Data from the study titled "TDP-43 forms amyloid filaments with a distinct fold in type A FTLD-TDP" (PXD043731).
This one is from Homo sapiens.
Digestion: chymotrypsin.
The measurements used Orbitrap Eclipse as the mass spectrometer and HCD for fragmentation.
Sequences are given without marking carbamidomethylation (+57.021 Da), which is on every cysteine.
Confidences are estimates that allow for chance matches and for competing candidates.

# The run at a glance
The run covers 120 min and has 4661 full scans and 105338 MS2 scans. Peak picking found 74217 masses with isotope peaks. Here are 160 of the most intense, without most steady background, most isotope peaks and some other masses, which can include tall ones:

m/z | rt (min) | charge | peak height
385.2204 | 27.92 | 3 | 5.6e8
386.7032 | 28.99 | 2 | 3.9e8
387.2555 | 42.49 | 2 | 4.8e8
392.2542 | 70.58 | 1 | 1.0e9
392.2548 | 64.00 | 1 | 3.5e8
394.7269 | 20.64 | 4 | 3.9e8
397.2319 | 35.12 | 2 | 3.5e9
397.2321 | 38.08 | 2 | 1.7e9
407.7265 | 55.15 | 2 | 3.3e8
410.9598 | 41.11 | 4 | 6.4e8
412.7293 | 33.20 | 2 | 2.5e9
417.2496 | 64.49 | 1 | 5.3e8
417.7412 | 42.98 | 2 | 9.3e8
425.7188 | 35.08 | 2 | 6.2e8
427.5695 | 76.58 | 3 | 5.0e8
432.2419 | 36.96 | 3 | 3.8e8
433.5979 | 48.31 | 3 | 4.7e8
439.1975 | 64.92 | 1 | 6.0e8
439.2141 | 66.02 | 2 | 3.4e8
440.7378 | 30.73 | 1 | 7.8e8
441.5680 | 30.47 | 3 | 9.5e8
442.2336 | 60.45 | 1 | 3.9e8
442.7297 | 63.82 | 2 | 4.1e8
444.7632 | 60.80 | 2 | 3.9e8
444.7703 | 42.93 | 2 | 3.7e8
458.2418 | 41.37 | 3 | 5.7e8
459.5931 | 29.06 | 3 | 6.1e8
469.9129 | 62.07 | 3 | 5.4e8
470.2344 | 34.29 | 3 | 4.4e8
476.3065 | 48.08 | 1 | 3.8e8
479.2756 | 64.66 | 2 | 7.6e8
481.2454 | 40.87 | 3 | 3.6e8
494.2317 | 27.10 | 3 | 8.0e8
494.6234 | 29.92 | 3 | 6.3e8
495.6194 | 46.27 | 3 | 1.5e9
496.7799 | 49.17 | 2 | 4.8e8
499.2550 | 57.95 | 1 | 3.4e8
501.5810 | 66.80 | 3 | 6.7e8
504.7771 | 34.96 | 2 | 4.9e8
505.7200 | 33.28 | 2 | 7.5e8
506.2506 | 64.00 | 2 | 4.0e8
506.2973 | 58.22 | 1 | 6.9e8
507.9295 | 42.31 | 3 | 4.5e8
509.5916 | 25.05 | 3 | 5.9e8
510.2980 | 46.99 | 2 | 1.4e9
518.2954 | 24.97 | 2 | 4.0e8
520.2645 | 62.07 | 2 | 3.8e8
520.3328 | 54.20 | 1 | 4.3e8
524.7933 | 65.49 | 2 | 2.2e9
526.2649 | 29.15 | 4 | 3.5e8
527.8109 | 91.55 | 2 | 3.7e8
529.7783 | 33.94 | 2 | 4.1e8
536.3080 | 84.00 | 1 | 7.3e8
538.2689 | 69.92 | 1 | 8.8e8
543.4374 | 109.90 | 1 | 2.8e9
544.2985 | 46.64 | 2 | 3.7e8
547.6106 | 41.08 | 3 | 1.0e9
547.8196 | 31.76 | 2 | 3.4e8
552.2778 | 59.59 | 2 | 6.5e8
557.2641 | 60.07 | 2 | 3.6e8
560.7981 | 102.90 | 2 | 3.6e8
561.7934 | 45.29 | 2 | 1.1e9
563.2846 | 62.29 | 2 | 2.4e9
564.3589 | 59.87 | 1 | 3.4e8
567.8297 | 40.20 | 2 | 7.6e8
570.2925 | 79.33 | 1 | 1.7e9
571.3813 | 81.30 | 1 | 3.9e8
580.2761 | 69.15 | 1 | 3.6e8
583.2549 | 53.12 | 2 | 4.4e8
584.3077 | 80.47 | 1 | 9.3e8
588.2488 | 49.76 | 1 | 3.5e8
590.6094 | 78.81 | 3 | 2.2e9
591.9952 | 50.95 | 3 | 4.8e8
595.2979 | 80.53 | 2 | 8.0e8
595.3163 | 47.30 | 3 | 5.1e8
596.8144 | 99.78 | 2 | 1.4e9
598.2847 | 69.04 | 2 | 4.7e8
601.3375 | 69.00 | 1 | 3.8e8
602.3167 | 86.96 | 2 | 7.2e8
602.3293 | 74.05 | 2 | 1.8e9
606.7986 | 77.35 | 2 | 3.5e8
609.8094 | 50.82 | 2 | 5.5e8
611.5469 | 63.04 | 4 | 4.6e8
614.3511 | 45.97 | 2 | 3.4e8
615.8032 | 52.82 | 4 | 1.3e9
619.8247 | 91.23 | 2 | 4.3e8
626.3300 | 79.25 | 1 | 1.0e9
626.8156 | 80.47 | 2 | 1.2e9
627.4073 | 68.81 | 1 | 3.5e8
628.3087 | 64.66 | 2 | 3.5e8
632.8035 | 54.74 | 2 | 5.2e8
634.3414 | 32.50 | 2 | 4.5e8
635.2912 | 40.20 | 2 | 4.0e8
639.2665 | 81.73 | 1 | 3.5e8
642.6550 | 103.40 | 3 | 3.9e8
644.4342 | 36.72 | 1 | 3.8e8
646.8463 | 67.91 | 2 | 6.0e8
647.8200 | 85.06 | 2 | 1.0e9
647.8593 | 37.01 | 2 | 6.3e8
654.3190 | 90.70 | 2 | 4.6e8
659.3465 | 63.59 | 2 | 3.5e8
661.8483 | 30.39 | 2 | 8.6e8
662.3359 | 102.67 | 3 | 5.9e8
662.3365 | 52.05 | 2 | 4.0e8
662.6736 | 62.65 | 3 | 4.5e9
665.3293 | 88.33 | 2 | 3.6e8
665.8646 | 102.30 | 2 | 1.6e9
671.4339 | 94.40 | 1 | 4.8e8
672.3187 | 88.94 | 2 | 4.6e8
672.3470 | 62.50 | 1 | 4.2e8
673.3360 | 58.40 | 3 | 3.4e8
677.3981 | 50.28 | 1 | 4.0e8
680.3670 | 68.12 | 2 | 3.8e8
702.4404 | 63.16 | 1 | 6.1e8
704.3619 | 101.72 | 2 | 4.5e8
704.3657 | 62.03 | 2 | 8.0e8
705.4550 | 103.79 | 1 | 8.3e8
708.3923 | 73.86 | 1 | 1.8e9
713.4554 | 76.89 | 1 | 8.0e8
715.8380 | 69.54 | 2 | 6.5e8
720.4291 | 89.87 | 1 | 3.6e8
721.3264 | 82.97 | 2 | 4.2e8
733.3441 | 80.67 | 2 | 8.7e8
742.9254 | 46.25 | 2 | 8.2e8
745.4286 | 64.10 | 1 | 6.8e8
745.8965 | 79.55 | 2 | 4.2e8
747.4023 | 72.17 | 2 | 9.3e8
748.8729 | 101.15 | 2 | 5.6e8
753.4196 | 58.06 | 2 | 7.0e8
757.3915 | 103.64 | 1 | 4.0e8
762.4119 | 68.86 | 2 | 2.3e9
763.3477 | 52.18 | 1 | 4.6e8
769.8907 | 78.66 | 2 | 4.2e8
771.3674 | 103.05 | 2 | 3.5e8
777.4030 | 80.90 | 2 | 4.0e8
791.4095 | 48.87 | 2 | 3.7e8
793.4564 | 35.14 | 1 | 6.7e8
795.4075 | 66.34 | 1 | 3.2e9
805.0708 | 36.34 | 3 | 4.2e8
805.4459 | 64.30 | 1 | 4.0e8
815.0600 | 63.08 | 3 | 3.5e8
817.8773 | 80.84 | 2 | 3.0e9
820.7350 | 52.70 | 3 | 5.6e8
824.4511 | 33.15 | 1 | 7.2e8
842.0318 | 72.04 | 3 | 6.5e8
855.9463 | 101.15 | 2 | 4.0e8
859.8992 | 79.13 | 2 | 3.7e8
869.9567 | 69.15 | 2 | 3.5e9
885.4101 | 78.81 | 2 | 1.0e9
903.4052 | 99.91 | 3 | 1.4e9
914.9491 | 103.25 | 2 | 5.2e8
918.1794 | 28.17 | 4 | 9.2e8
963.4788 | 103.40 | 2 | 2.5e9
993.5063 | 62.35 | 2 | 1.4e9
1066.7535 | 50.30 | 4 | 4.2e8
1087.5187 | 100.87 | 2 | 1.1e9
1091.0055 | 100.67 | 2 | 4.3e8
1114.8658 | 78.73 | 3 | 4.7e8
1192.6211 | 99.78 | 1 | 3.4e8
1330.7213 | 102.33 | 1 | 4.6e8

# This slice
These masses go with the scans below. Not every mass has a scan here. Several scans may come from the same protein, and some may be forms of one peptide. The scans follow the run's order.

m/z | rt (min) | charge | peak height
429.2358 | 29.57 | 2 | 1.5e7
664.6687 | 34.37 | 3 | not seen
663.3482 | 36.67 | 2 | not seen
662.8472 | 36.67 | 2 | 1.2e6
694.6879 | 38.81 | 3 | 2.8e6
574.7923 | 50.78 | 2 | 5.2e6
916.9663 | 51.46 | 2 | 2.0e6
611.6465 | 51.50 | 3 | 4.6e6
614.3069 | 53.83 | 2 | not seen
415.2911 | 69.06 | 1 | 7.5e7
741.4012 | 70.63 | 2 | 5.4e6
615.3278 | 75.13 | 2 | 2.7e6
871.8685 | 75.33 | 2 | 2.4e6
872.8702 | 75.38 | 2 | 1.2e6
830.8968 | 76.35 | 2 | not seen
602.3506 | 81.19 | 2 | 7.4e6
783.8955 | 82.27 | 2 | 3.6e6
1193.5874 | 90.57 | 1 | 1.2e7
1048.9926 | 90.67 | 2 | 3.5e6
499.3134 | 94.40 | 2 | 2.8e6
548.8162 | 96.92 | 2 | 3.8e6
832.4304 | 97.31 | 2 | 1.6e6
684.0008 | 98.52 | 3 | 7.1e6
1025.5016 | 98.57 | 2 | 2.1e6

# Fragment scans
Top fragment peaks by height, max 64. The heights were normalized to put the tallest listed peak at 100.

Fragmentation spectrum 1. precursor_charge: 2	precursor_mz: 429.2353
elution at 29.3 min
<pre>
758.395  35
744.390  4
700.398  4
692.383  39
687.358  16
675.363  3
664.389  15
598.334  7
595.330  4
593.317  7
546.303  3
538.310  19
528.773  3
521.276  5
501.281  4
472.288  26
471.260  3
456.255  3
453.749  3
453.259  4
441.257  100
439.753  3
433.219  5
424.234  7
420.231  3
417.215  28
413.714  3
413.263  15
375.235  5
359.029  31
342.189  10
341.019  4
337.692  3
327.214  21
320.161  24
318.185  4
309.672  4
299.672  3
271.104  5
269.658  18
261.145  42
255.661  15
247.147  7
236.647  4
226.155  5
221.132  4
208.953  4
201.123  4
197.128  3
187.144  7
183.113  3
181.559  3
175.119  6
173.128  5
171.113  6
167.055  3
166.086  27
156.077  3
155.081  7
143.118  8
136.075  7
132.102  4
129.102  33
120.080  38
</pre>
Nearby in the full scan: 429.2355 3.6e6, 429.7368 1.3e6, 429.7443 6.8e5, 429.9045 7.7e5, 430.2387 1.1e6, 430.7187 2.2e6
Ions assigned: 120.080 = imm(F), 143.118 = a2+, 155.081 = int PG, 166.086 = y1+, 171.113 = b2+, 221.132 = b4++, 261.145 = b5-NH3++, 269.658 = b5++, 309.672 = b6-NH3++, 318.185 = b6++, 320.161 = y3+, 327.214 = b3+, 337.692 = b7-H2O++, 342.189 = int ARN, 413.263 = a4+, 417.215 = y4+, 420.231 = parent-H2O++, 424.234 = b4-NH3+, 441.257 = b4+, 538.310 = b5+, 664.389 = a7+, 675.363 = b7-NH3+, 687.358 = y6+, 692.383 = b7+, 758.395 = y7+
Matches:
#1 VARNPPGF [confident, 99%]
Protein: Serine/arginine-rich splicing factor 3 (SRSF3, P84103)

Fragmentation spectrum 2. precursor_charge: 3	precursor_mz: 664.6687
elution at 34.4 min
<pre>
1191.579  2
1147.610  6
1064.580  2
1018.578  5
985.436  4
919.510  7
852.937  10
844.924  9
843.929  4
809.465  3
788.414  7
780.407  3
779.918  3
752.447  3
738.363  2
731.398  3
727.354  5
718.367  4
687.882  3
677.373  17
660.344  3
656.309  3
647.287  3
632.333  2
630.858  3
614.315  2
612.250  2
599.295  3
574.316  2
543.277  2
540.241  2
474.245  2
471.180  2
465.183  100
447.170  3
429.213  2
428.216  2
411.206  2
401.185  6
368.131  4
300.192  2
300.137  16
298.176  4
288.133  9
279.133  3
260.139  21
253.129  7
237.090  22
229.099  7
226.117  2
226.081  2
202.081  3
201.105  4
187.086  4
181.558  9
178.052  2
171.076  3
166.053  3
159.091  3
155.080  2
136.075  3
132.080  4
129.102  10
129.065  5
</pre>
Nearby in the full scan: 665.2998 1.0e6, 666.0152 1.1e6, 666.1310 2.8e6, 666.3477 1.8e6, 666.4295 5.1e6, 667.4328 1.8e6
Ions assigned: 136.075 = imm(Y), 159.091 = imm(W), 260.139 = a2+, 288.133 = b2+, 574.316 = y9++, 630.858 = y10++, 660.344 = y5-NH3+, 677.373 = y5+, 687.882 = y11++, 731.398 = y12++, 788.414 = y13++, 843.929 = y14-H2O++, 852.937 = y14++, 919.510 = y7+, 1018.578 = y8+, 1147.610 = y9+
Matches:
#1 TWENSNLEVNKPKNRY [confident, 99%]
Protein: Receptor-type tyrosine-protein phosphatase F (PTPRF, P10586)

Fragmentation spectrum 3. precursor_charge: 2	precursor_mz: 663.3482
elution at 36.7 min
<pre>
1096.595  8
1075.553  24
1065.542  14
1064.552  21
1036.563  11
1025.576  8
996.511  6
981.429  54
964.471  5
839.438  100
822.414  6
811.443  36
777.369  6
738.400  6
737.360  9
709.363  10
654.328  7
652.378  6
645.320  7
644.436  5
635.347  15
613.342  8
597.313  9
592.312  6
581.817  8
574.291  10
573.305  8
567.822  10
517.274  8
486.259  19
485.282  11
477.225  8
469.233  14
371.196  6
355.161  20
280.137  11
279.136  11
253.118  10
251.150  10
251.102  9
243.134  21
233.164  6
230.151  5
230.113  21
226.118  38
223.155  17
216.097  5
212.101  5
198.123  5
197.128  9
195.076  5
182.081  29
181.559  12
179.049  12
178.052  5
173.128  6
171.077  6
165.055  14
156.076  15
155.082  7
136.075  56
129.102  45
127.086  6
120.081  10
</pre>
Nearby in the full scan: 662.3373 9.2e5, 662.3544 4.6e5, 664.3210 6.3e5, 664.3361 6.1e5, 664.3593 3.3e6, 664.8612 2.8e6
Ions assigned: 212.101 = b2-H2O+, 226.118 = int AGP, 230.113 = b2+, 243.134 = y2-H2O+, 355.161 = int EPQ, 371.196 = y3-H2O+, 469.233 = y4-NH3+, 485.282 = b4+, 486.259 = y4+, 613.342 = b6+, 654.328 = parent-NH3++, 811.443 = a8+, 822.414 = b8-NH3+, 839.438 = b8+, 996.511 = y9+, 1064.552 = b10+
Matches:
#1 TQVRAGPEPQEL as its M+1 isotope [confident, 99%]
Protein: Ras and Rab interactor 1 (RIN1, Q13671)

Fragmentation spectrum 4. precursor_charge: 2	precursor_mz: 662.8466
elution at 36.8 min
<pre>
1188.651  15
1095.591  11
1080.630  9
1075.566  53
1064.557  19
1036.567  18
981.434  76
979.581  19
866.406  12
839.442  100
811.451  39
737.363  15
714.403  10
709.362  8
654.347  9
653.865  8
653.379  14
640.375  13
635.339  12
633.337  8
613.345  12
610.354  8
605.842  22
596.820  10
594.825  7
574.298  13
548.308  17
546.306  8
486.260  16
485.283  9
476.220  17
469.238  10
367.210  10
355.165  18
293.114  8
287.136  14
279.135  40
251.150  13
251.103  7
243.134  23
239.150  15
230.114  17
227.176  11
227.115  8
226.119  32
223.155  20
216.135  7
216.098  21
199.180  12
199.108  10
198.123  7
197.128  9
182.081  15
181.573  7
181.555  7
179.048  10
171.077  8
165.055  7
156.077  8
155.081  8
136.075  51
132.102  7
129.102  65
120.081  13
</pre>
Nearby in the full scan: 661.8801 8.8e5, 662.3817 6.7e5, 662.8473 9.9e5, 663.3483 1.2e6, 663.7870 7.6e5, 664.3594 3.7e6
Ions assigned: 132.102 = y1+, 230.114 = b2+, 243.134 = y2-H2O+, 469.238 = y4-NH3+, 485.283 = b4+, 486.260 = y4+, 613.345 = b6+, 654.347 = parent-NH3++, 811.451 = a8+, 839.442 = b8+, 1036.567 = a10+, 1064.557 = b10+, 1095.591 = y10+
Matches:
#1 TQVRAGPEPQEL [confident, 99%]
Protein: Ras and Rab interactor 1 (RIN1, Q13671)

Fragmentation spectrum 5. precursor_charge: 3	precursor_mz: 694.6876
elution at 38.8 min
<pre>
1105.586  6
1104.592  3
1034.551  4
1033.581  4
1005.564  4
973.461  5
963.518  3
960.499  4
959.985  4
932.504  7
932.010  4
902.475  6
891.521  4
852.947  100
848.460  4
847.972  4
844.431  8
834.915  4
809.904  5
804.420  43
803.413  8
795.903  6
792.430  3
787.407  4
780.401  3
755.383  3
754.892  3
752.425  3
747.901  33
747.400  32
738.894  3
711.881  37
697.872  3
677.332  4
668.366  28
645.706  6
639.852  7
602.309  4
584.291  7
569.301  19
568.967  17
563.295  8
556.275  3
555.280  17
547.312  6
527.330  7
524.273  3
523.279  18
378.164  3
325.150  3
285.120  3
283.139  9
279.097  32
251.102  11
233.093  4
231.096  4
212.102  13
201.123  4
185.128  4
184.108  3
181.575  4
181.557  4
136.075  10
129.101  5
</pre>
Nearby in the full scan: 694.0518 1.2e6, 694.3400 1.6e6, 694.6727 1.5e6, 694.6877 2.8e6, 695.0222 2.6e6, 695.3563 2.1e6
Ions assigned: 136.075 = imm(Y), 184.108 = int PN-CO, 212.102 = int PN, 251.102 = a2+, 279.097 = b2+, 283.139 = int PNA, 378.164 = b3+, 527.330 = y5+, 547.312 = y11++, 568.967 = y18+++, 569.301 = y18+++ isotope, 639.852 = y13++, 668.366 = y14++, 711.881 = y15++, 738.894 = y16-NH3++, 747.400 = y16++, 747.901 = y16++ isotope, 795.903 = y17-NH3++, 804.420 = y17++, 844.431 = y18-NH3++, 852.947 = y18++, 891.521 = y8-NH3+, 902.475 = y19++, 959.985 = y20++, 1005.564 = y10-NH3+
Matches:
#1 YDVPNASGGQAGGPQRPGRVV [confident, 99%]
Protein: Ras and Rab interactor 1 (RIN1, Q13671)

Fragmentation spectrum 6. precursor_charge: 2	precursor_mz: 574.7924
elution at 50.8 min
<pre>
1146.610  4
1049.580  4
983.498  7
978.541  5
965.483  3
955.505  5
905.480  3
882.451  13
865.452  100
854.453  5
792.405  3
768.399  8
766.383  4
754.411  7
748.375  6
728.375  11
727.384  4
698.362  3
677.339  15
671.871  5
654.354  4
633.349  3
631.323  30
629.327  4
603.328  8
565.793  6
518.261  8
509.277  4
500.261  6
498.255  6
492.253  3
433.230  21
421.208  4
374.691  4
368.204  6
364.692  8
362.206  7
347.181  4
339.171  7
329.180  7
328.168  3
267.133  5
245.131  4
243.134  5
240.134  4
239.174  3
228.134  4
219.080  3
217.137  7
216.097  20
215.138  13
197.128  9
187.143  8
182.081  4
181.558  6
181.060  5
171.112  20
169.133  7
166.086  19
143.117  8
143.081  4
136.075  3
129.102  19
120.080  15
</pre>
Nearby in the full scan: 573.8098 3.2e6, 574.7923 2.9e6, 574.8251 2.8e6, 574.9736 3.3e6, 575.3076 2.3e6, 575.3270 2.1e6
Ions assigned: 120.080 = imm(F), 166.086 = y1+, 217.137 = a2+, 245.131 = b2+, 267.133 = y2+, 364.692 = b6++, 421.208 = y4+, 492.253 = b9++, 518.261 = y5+, 603.328 = a5+, 631.323 = b5+, 728.375 = b6+, 854.453 = a8+, 882.451 = b8+, 955.505 = a9+, 965.483 = b9-H2O+, 983.498 = b9+
Matches:
#1 MLRTEPPGTF [confident, 99%]
Protein: Ras and Rab interactor 1 (RIN1, Q13671)

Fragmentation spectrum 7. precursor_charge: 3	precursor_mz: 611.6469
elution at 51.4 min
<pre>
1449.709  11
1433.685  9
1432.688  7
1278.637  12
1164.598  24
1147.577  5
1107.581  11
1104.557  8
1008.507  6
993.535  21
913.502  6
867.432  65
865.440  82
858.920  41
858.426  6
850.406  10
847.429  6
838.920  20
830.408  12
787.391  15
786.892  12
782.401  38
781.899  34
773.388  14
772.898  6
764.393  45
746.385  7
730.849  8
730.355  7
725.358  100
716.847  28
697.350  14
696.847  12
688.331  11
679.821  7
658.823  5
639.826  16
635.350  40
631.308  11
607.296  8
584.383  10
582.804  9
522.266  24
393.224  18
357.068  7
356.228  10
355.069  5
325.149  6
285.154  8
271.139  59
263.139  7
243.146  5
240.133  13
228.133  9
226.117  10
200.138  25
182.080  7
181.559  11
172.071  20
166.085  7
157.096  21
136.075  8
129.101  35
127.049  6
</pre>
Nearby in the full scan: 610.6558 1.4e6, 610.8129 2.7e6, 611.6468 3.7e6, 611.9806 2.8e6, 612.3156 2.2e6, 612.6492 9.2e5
Ions assigned: 129.101 = a2+, 157.096 = b2+, 166.085 = y1+, 172.071 = int GN, 200.138 = int NL-CO, 228.133 = int NL, 243.146 = a3+, 271.139 = b3+, 285.154 = int GNL, 393.224 = y3+, 522.266 = y4+, 582.804 = y10++, 631.308 = y11-NH3++, 635.350 = y5+, 639.826 = y11++, 688.331 = y12-NH3++, 696.847 = y12++, 697.350 = y12++ isotope, 716.847 = y13-NH3++, 725.358 = y13++, 746.385 = y6-H2O+, 764.393 = y6+, 772.898 = y14-H2O++, 773.388 = y14-NH3++, 781.899 = y14++, 782.401 = y14++ isotope, 830.408 = y15-NH3++, 838.920 = y15++, 847.429 = y7-H2O+, 858.426 = y16-H2O++, 858.920 = y16-NH3++, 865.440 = y7+, 867.432 = y16++, 993.535 = y8+, 1107.581 = y9+, 1147.577 = y10-NH3+, 1164.598 = y10+, 1278.637 = y11+, 1432.688 = y13-NH3+, 1433.685 = y13-NH3+ isotope, 1449.709 = y13+
Matches:
#1 VGNLGNNGNKTELERAF [confident, 99%]
Protein: Serine/arginine-rich splicing factor 3 (SRSF3, P84103)

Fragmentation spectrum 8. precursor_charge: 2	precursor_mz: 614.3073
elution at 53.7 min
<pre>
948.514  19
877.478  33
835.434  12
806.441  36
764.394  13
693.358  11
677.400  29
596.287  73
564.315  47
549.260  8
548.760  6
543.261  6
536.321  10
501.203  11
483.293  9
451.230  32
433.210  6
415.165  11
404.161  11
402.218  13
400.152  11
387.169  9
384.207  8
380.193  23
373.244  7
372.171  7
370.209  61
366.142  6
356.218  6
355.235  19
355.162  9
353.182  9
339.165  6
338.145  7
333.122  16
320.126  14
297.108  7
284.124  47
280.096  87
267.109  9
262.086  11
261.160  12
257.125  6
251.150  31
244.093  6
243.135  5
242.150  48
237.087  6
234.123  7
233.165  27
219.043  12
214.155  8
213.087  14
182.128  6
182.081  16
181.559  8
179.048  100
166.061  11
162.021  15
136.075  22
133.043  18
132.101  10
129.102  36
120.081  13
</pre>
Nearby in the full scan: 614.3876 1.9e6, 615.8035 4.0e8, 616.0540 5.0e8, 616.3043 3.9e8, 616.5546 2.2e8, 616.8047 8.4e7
Ions assigned: 133.043 = imm(C(cam)), 179.048 = y1+, 251.150 = b2+, 262.086 = y2-H2O+, 280.096 = y2+, 333.122 = y3-H2O+, 338.145 = int HEA, 356.218 = int LLE, 380.193 = b3+, 404.161 = y4-H2O+, 451.230 = b4+, 536.321 = a5+, 548.760 = y10-H2O++, 549.260 = y10-H2O++ isotope, 564.315 = b5+, 677.400 = b6+, 806.441 = b7+, 877.478 = b8+, 948.514 = b9+
Matches:
#1 IHEALLEAATC [confident, 99%]
Protein: Receptor-type tyrosine-protein phosphatase F (PTPRF, P10586)

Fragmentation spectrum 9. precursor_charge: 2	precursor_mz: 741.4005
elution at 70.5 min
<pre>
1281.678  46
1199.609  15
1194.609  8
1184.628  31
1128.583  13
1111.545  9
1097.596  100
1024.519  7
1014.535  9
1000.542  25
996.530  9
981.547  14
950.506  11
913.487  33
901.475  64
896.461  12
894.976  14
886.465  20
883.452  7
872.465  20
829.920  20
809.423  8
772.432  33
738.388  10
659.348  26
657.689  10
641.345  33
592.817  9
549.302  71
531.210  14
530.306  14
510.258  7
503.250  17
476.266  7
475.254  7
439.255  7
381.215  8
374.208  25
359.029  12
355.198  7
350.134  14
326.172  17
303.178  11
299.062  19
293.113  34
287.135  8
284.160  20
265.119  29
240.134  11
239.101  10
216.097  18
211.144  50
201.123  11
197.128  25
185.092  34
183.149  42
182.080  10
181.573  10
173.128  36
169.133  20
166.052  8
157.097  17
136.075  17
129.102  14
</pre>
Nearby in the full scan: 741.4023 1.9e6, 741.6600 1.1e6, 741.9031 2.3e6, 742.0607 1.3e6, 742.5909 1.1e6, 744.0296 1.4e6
Ions assigned: 173.128 = a2+, 201.123 = b2+, 284.160 = int SPV, 303.178 = y2+, 326.172 = int PVE, 381.215 = int PSPV, 439.255 = int PVEL, 510.258 = int PSPVE, 530.306 = y4+, 549.302 = y9++, 592.817 = y10++, 641.345 = y11++, 659.348 = y5+, 772.432 = y6+, 901.475 = y7+, 1000.542 = y8+, 1097.596 = y9+, 1184.628 = y10+, 1281.678 = y11+
Matches:
#1 SLPSPVELEQVRQ [confident, 99%]
Protein: Ras and Rab interactor 1 (RIN1, Q13671)

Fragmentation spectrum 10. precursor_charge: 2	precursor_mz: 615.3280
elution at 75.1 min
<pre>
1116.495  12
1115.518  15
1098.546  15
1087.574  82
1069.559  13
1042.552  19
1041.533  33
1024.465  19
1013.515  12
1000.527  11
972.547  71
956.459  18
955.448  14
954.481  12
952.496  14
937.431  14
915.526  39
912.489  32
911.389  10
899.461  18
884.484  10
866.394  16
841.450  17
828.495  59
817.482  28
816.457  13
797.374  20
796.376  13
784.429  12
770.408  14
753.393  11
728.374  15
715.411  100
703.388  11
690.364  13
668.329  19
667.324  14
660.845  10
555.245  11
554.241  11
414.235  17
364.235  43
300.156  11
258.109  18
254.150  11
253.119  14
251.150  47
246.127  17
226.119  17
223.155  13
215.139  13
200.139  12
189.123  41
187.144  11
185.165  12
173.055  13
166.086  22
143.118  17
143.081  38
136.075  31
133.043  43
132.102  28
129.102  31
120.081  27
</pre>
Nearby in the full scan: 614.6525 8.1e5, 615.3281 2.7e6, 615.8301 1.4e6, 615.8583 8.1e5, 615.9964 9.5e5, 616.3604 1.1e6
Ions assigned: 132.102 = y1+, 143.081 = b2+, 173.055 = int DG, 189.123 = y2+, 258.109 = b3+, 300.156 = y3-H2O+, 715.411 = y7+, 728.374 = b8+, 828.495 = y8+, 841.450 = b9+, 912.489 = b10+, 915.526 = y9+, 972.547 = y10+, 1041.533 = b11+, 1069.559 = y11-H2O+, 1087.574 = y11+, 1098.546 = b12+
Matches:
#1 AADGSLGRLAEGL [confident, 99%]
Protein: Ras and Rab interactor 1 (RIN1, Q13671)

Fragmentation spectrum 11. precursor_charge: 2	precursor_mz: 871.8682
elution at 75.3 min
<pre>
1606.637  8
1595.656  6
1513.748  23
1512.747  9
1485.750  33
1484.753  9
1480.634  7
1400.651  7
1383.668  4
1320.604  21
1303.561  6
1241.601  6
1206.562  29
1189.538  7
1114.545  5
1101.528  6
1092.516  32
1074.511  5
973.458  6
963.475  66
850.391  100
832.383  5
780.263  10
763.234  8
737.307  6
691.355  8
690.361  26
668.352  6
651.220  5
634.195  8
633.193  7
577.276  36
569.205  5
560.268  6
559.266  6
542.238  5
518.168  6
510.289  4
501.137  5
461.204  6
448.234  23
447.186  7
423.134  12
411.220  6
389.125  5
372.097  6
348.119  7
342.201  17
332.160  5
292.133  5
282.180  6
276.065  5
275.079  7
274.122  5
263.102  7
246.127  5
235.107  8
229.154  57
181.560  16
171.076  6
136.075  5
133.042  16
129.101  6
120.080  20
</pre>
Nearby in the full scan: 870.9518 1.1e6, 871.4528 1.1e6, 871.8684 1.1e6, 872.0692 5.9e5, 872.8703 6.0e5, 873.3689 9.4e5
Ions assigned: 120.080 = imm(F), 133.042 = imm(C(cam)), 235.107 = a2+, 263.102 = b2+, 274.122 = y2-H2O+, 275.079 = int CN, 276.065 = int DC, 292.133 = y2+, 389.125 = int CNN, 423.134 = b3+, 448.234 = y3+, 518.168 = int CNNE, 559.266 = y4-H2O+, 577.276 = y4+, 634.195 = b5-NH3+, 651.220 = b5+, 690.361 = y5+, 763.234 = b6-NH3+, 780.263 = b6+, 832.383 = y6-H2O+, 850.391 = y6+, 963.475 = y7+, 1074.511 = y8-H2O+, 1092.516 = y8+, 1189.538 = y9-NH3+, 1206.562 = y9+, 1320.604 = y10+, 1480.634 = y11+, 1595.656 = y12+
Matches:
#1 FDCNNEICIERCL [confident, 99%]
Protein: UMP-CMP kinase (CMPK1, P30085)

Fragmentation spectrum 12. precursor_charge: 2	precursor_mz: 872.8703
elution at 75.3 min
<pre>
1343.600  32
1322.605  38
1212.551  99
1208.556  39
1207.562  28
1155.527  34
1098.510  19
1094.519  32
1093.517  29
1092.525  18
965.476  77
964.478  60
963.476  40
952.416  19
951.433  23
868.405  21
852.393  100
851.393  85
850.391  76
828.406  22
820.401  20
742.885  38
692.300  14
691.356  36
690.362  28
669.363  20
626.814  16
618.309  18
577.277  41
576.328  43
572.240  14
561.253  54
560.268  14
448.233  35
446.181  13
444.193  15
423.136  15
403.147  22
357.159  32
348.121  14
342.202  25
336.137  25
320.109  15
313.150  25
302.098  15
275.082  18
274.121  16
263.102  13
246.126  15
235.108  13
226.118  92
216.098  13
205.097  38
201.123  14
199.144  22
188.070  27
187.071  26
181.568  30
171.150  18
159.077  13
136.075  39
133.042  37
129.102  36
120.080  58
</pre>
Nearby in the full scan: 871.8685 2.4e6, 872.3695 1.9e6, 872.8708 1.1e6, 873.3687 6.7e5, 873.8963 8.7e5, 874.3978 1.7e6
Ions assigned: 120.080 = imm(F), 133.042 = imm(C(cam)), 235.108 = a2+, 263.102 = b2+, 274.121 = y2-H2O+, 423.136 = b3+, 448.233 = y3+, 577.277 = y4+, 690.362 = y5+, 850.391 = y6+, 851.393 = y6+ isotope, 852.393 = y6+ 2nd isotope, 963.476 = y7+, 964.478 = y7+ isotope, 965.476 = y7+ 2nd isotope, 1092.525 = y8+
Matches:
#1 FDCNNEICIERCL as its M+2 isotope [confident, 98%]
Protein: UMP-CMP kinase (CMPK1, P30085)

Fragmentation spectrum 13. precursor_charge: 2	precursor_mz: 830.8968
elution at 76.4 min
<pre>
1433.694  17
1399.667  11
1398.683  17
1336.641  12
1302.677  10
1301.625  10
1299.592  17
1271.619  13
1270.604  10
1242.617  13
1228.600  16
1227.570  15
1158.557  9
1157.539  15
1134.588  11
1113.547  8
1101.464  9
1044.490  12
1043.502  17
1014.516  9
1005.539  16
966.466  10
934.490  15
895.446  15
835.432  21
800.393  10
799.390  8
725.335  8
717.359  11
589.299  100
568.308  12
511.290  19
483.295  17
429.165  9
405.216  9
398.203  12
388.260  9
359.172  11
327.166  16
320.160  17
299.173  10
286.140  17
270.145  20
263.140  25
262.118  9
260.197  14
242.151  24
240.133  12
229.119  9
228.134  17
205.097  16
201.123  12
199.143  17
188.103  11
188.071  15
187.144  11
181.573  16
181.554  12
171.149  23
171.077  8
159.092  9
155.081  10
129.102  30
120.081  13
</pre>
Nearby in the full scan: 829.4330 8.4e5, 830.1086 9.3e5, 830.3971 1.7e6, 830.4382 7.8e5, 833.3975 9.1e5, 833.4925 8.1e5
Ions assigned: 120.081 = imm(F), 159.092 = imm(W), 201.123 = a2+, 205.097 = y1+, 229.119 = b2+, 262.118 = y2+, 286.140 = b3+, 800.393 = b7+, 1043.502 = b9+, 1157.539 = b10+, 1227.570 = y10+, 1242.617 = a11+, 1270.604 = b11+, 1398.683 = b12+
Matches:
#1 IDGFPRNQDNLQGW as its M+1 isotope [confident, 99%]
Protein: UMP-CMP kinase (CMPK1, P30085)

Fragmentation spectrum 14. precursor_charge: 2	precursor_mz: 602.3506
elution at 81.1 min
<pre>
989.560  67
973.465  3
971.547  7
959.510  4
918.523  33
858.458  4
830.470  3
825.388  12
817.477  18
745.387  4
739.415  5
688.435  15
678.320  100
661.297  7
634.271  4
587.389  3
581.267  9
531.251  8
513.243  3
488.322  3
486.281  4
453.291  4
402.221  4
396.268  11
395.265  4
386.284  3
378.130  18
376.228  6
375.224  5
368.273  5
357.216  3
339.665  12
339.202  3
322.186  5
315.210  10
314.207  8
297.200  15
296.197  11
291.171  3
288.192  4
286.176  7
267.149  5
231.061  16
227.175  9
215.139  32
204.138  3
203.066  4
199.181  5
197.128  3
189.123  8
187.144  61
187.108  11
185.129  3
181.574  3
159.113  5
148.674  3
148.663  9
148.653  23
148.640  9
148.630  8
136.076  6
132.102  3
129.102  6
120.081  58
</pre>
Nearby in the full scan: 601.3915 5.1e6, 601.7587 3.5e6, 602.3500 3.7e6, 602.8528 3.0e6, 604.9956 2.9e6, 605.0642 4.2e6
Ions assigned: 132.102 = y1+, 187.144 = a2+, 197.128 = b2-H2O+, 215.139 = b2+, 227.175 = y2-H2O+, 286.176 = b3+, 314.207 = y3-H2O+, 486.281 = y9-H2O++, 488.322 = y4+, 587.389 = y5+, 688.435 = y6+, 817.477 = y7+, 918.523 = y8+, 959.510 = b9+, 971.547 = y9-H2O+, 989.560 = y9+
Matches:
#1 TLATETVRSIL [confident, 99%]
Protein: T-complex protein 1 subunit delta (CCT4, P50991)
Probably co-isolated: DDFFPGSDRF (2+), giving 231.061 = b2+, 322.186 = y2+, 378.130 = b3+, 581.267 = y5+, 678.320 = y6+, 825.388 = y7+

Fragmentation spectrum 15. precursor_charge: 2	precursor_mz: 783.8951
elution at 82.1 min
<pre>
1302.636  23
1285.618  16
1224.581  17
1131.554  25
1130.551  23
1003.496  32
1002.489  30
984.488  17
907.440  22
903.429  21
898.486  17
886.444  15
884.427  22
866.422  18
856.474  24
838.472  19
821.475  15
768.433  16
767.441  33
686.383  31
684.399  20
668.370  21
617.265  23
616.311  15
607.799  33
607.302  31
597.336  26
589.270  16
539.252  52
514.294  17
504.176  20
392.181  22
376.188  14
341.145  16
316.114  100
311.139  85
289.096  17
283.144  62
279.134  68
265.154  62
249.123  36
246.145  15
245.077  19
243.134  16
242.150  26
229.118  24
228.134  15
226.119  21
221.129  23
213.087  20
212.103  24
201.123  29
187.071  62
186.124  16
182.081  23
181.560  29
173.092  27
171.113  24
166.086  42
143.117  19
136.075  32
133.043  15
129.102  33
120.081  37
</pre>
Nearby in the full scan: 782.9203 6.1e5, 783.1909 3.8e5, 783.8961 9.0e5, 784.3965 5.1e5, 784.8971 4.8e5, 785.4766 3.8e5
Ions assigned: 120.081 = imm(F), 166.086 = y1+, 187.071 = b2+, 228.134 = int GLG, 265.154 = y2+, 316.114 = b3+, 504.176 = b5+, 607.302 = b12-H2O++, 607.799 = b12-H2O++ isotope, 616.311 = b12++, 617.265 = b6+, 903.429 = b9+, 984.488 = b10-H2O+, 1002.489 = b10+, 1003.496 = b10+ isotope, 1130.551 = b11+, 1131.554 = b11+ isotope, 1285.618 = b13-NH3+, 1302.636 = b13+
Matches:
#1 ADEMGLGKTVQTAVF [confident, 99%]
Protein: Chromodomain-helicase-DNA-binding protein 4 (CHD4, Q14839)

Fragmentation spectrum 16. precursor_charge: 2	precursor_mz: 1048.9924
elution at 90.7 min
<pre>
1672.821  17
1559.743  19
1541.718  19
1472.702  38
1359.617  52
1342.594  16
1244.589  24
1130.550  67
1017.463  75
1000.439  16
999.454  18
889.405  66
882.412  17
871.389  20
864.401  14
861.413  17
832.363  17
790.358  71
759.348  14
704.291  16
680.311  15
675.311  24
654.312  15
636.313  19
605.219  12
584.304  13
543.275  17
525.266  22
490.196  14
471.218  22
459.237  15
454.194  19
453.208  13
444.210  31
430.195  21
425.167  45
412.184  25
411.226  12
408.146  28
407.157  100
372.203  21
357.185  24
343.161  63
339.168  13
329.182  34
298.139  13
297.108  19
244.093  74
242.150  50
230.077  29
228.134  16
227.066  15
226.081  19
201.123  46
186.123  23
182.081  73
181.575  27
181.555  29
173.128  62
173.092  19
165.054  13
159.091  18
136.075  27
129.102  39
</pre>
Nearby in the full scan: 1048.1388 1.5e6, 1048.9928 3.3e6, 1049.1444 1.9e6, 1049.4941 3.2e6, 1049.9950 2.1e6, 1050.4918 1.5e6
Ions assigned: 136.075 = imm(Y), 159.091 = imm(W), 173.128 = int IS-CO, 182.081 = y1+, 186.123 = b2+, 201.123 = int IS, 228.134 = int VQ, 230.077 = int ND, 242.150 = int QI, 244.093 = int QD, 297.108 = y2+, 329.182 = int SLQ, 343.161 = int DVQ, 372.203 = b3+, 407.157 = y3-H2O+, 425.167 = y3+, 430.195 = int NDIS, 444.210 = int SLQD, 459.237 = b4+, 471.218 = int QIND, 490.196 = int WSTD, 675.311 = b6+, 680.311 = b12++, 861.413 = a8+, 871.389 = b8-H2O+, 889.405 = b8+, 999.454 = b9-H2O+, 1000.439 = b9-NH3+, 1017.463 = b9+, 1130.550 = b10+, 1244.589 = b11+, 1342.594 = b12-NH3+, 1359.617 = b12+, 1472.702 = b13+, 1541.718 = b14-H2O+, 1559.743 = b14+, 1672.821 = b15+
Matches:
#1 GKWSTDDVQINDISLQDY [confident, 99%]
Protein: Small ribosomal subunit protein uS7 (RPS5, P46782)

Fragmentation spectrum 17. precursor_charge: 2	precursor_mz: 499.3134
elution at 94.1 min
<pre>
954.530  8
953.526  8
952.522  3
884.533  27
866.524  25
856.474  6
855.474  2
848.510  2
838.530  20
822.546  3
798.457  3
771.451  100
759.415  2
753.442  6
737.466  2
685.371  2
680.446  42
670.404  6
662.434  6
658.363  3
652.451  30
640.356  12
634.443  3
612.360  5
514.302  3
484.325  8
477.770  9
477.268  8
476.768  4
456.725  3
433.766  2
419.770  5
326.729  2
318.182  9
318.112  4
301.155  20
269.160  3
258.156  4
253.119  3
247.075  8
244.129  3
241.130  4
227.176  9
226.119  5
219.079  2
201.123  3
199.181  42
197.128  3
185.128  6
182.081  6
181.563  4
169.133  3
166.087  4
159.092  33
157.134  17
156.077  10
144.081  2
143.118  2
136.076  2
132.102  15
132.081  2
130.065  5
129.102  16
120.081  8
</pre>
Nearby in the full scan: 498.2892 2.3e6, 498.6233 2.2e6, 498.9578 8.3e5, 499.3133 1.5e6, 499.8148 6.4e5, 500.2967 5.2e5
Ions assigned: 132.102 = y1+, 159.092 = imm(W), 169.133 = int PV-CO, 197.128 = int PV, 199.181 = a2+, 227.176 = b2+, 258.156 = int TR, 318.182 = y2+, 433.766 = b7++, 484.325 = b4+, 514.302 = y4+, 652.451 = a6+, 662.434 = b6-H2O+, 670.404 = y5+, 680.446 = b6+, 753.442 = y6-H2O+, 771.451 = y6+, 838.530 = a7+, 848.510 = b7-H2O+, 866.524 = b7+, 884.533 = y7+
Matches:
#1 LLTRPVWL [confident, 99%]
Protein: Ras and Rab interactor 1 (RIN1, Q13671)

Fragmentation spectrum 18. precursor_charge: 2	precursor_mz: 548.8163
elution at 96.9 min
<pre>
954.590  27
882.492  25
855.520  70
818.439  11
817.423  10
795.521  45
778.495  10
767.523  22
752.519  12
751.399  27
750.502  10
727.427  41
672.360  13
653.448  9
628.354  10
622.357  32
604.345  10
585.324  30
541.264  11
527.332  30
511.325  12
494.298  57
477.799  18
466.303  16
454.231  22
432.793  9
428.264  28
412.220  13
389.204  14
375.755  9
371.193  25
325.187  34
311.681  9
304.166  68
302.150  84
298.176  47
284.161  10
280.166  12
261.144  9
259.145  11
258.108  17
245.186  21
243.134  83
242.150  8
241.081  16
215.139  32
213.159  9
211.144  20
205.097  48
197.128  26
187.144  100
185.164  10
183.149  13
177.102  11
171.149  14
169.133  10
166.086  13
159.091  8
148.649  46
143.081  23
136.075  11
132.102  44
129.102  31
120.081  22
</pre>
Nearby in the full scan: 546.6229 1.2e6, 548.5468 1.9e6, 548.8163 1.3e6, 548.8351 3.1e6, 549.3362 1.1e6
Ions assigned: 132.102 = y1+, 187.144 = a2+, 197.128 = b2-H2O+, 215.139 = b2+, 243.134 = y2-H2O+, 261.144 = y2+, 280.166 = int PLS-H2O, 284.161 = int SPV, 298.176 = int PLS, 325.187 = int PVQ, 371.193 = y3-H2O+, 389.204 = y3+, 412.220 = int SPVQ, 454.231 = int PVQE, 494.298 = b5-H2O+, 585.324 = y5+, 622.357 = int PLSPVQ, 672.360 = y6+, 882.492 = y8+
Matches:
#1 TLPLSPVQEL [confident, 99%]
Protein: Ras and Rab interactor 1 (RIN1, Q13671)

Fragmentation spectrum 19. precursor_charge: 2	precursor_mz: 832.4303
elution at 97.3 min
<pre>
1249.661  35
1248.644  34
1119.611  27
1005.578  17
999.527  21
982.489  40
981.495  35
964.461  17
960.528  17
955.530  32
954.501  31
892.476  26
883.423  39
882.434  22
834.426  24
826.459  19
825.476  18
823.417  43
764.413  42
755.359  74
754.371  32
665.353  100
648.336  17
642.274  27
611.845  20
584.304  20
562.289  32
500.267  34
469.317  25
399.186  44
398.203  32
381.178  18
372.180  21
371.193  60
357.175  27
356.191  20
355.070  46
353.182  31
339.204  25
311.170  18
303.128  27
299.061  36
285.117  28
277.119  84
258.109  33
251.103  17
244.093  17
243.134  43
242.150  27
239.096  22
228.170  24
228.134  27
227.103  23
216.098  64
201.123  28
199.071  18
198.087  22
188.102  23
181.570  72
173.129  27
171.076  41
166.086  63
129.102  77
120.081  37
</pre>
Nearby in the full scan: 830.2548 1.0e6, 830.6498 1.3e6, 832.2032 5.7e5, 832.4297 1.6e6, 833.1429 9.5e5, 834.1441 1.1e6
Ions assigned: 120.081 = imm(F), 166.086 = y1+, 173.129 = int SI-CO, 188.102 = a2+, 198.087 = b2-H2O+, 199.071 = b2-NH3+, 201.123 = int SI, 216.098 = b2+, 228.134 = int NL, 228.170 = int VK, 242.150 = int LQ, 243.134 = int IE, 244.093 = int EN, 277.119 = y2-H2O+, 285.117 = b3-H2O+, 303.128 = b3+, 356.191 = int NLQ, 357.175 = int IEN, 398.203 = b4-H2O+, 399.186 = b4-NH3+, 611.845 = b11-H2O++, 642.274 = b6-NH3+, 648.336 = y5-NH3+, 665.353 = y5+, 754.371 = b7-H2O+, 755.359 = b7-NH3+, 764.413 = y6+, 823.417 = parent-H2O++, 882.434 = b8-H2O+, 883.423 = b8-NH3+, 892.476 = y7+, 981.495 = b9-H2O+, 982.489 = b9-NH3+, 999.527 = b9+, 1005.578 = y8+, 1119.611 = y9+, 1248.644 = y10+
Matches:
#1 QSSIENLQVKLEEF [confident, 99%]
Protein: Guanine nucleotide exchange factor VAV2 (VAV2, P52735)

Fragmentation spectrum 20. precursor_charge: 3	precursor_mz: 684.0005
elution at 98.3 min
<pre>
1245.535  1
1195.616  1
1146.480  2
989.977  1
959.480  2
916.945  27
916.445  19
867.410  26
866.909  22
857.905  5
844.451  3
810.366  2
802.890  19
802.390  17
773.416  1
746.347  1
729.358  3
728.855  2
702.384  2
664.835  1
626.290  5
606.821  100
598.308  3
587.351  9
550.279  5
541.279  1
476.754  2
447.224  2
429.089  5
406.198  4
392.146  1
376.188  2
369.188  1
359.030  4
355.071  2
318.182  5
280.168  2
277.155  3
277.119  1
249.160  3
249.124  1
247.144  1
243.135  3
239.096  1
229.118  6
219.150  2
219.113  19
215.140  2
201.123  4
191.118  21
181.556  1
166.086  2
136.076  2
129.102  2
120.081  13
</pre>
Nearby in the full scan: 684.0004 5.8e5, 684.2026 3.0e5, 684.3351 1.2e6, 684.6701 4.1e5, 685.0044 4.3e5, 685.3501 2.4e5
Ions assigned: 120.081 = imm(F), 191.118 = a2+, 201.123 = int VE-CO, 219.113 = b2+, 219.150 = int FV-CO, 229.118 = int VE, 243.135 = y2-H2O+, 247.144 = int FV, 249.124 = int EF-CO, 277.119 = int EF, 318.182 = b3+, 369.188 = int DPR, 376.188 = int FVE, 392.146 = int FED, 447.224 = b4+, 587.351 = y5+, 598.308 = y11-NH3++, 606.821 = y11++, 626.290 = int PRDAAD, 702.384 = y6+, 728.855 = y13++, 729.358 = y13++ isotope, 773.416 = y7+, 802.390 = y14++, 802.890 = y14++ isotope, 844.451 = y8+, 857.905 = y15-H2O++, 866.909 = y15++, 867.410 = y15++ isotope, 916.445 = y16++, 916.945 = y16++ isotope, 959.480 = y9+, 989.977 = y17++, 1195.616 = y11-NH3+
Matches:
#1 AFVEFEDPRDAADAVREL [confident, 99%]
Protein: Serine/arginine-rich splicing factor 3 (SRSF3, P84103)

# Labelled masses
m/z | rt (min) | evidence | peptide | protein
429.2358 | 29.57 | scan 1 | VARNPPGF | SRSF3
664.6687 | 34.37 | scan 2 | TWENSNLEVNKPKNRY | PTPRF
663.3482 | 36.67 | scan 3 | TQVRAGPEPQEL as its M+1 isotope | RIN1
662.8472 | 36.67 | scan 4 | TQVRAGPEPQEL | RIN1
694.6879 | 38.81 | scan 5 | YDVPNASGGQAGGPQRPGRVV | RIN1
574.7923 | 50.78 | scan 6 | MLRTEPPGTF | RIN1
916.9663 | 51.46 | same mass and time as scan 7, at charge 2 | VGNLGNNGNKTELERAF | SRSF3
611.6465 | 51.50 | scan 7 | VGNLGNNGNKTELERAF | SRSF3
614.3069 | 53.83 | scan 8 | IHEALLEAATC | PTPRF
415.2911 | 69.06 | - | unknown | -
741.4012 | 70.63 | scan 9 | SLPSPVELEQVRQ | RIN1
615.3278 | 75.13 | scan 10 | AADGSLGRLAEGL | RIN1
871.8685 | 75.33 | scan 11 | FDCNNEICIERCL | CMPK1
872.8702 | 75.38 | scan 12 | FDCNNEICIERCL as its M+2 isotope | CMPK1
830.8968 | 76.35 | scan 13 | IDGFPRNQDNLQGW as its M+1 isotope | CMPK1
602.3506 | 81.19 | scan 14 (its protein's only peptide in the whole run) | TLATETVRSIL | CCT4 (rests on one peptide)
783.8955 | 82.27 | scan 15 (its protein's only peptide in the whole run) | ADEMGLGKTVQTAVF | CHD4 (rests on one peptide)
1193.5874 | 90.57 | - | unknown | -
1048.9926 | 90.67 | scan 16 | GKWSTDDVQINDISLQDY | RPS5
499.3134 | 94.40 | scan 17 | LLTRPVWL | RIN1
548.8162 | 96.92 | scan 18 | TLPLSPVQEL | RIN1
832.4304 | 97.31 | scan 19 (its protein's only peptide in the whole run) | QSSIENLQVKLEEF | VAV2 (rests on one peptide)
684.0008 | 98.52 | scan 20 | AFVEFEDPRDAADAVREL | SRSF3
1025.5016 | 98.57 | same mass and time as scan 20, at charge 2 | AFVEFEDPRDAADAVREL | SRSF3

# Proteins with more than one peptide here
- Scans 1, 7 and 20: 3 peptides of Serine/arginine-rich splicing factor 3 (SRSF3, P84103). These scans cover residues 14-30 and 41-66 of its 164 residues.
- Scans 2 and 8: 2 peptides of Receptor-type tyrosine-protein phosphatase F (PTPRF, P10586). These scans cover residues 1366-1381 and 1600-1610 of its 1907 residues.
- Scans 3, 4, 5, 6, 9, 10, 17 and 18: 7 peptides of Ras and Rab interactor 1 (RIN1, Q13671). These scans cover residues 36-56, 63-70, 82-91, 388-399, 457-469, 485-497 and 597-606 of its 783 residues.
- Scans 11, 12 and 13: 2 peptides of UMP-CMP kinase (CMPK1, P30085). These scans cover residues 91-104 and 120-132 of its 196 residues.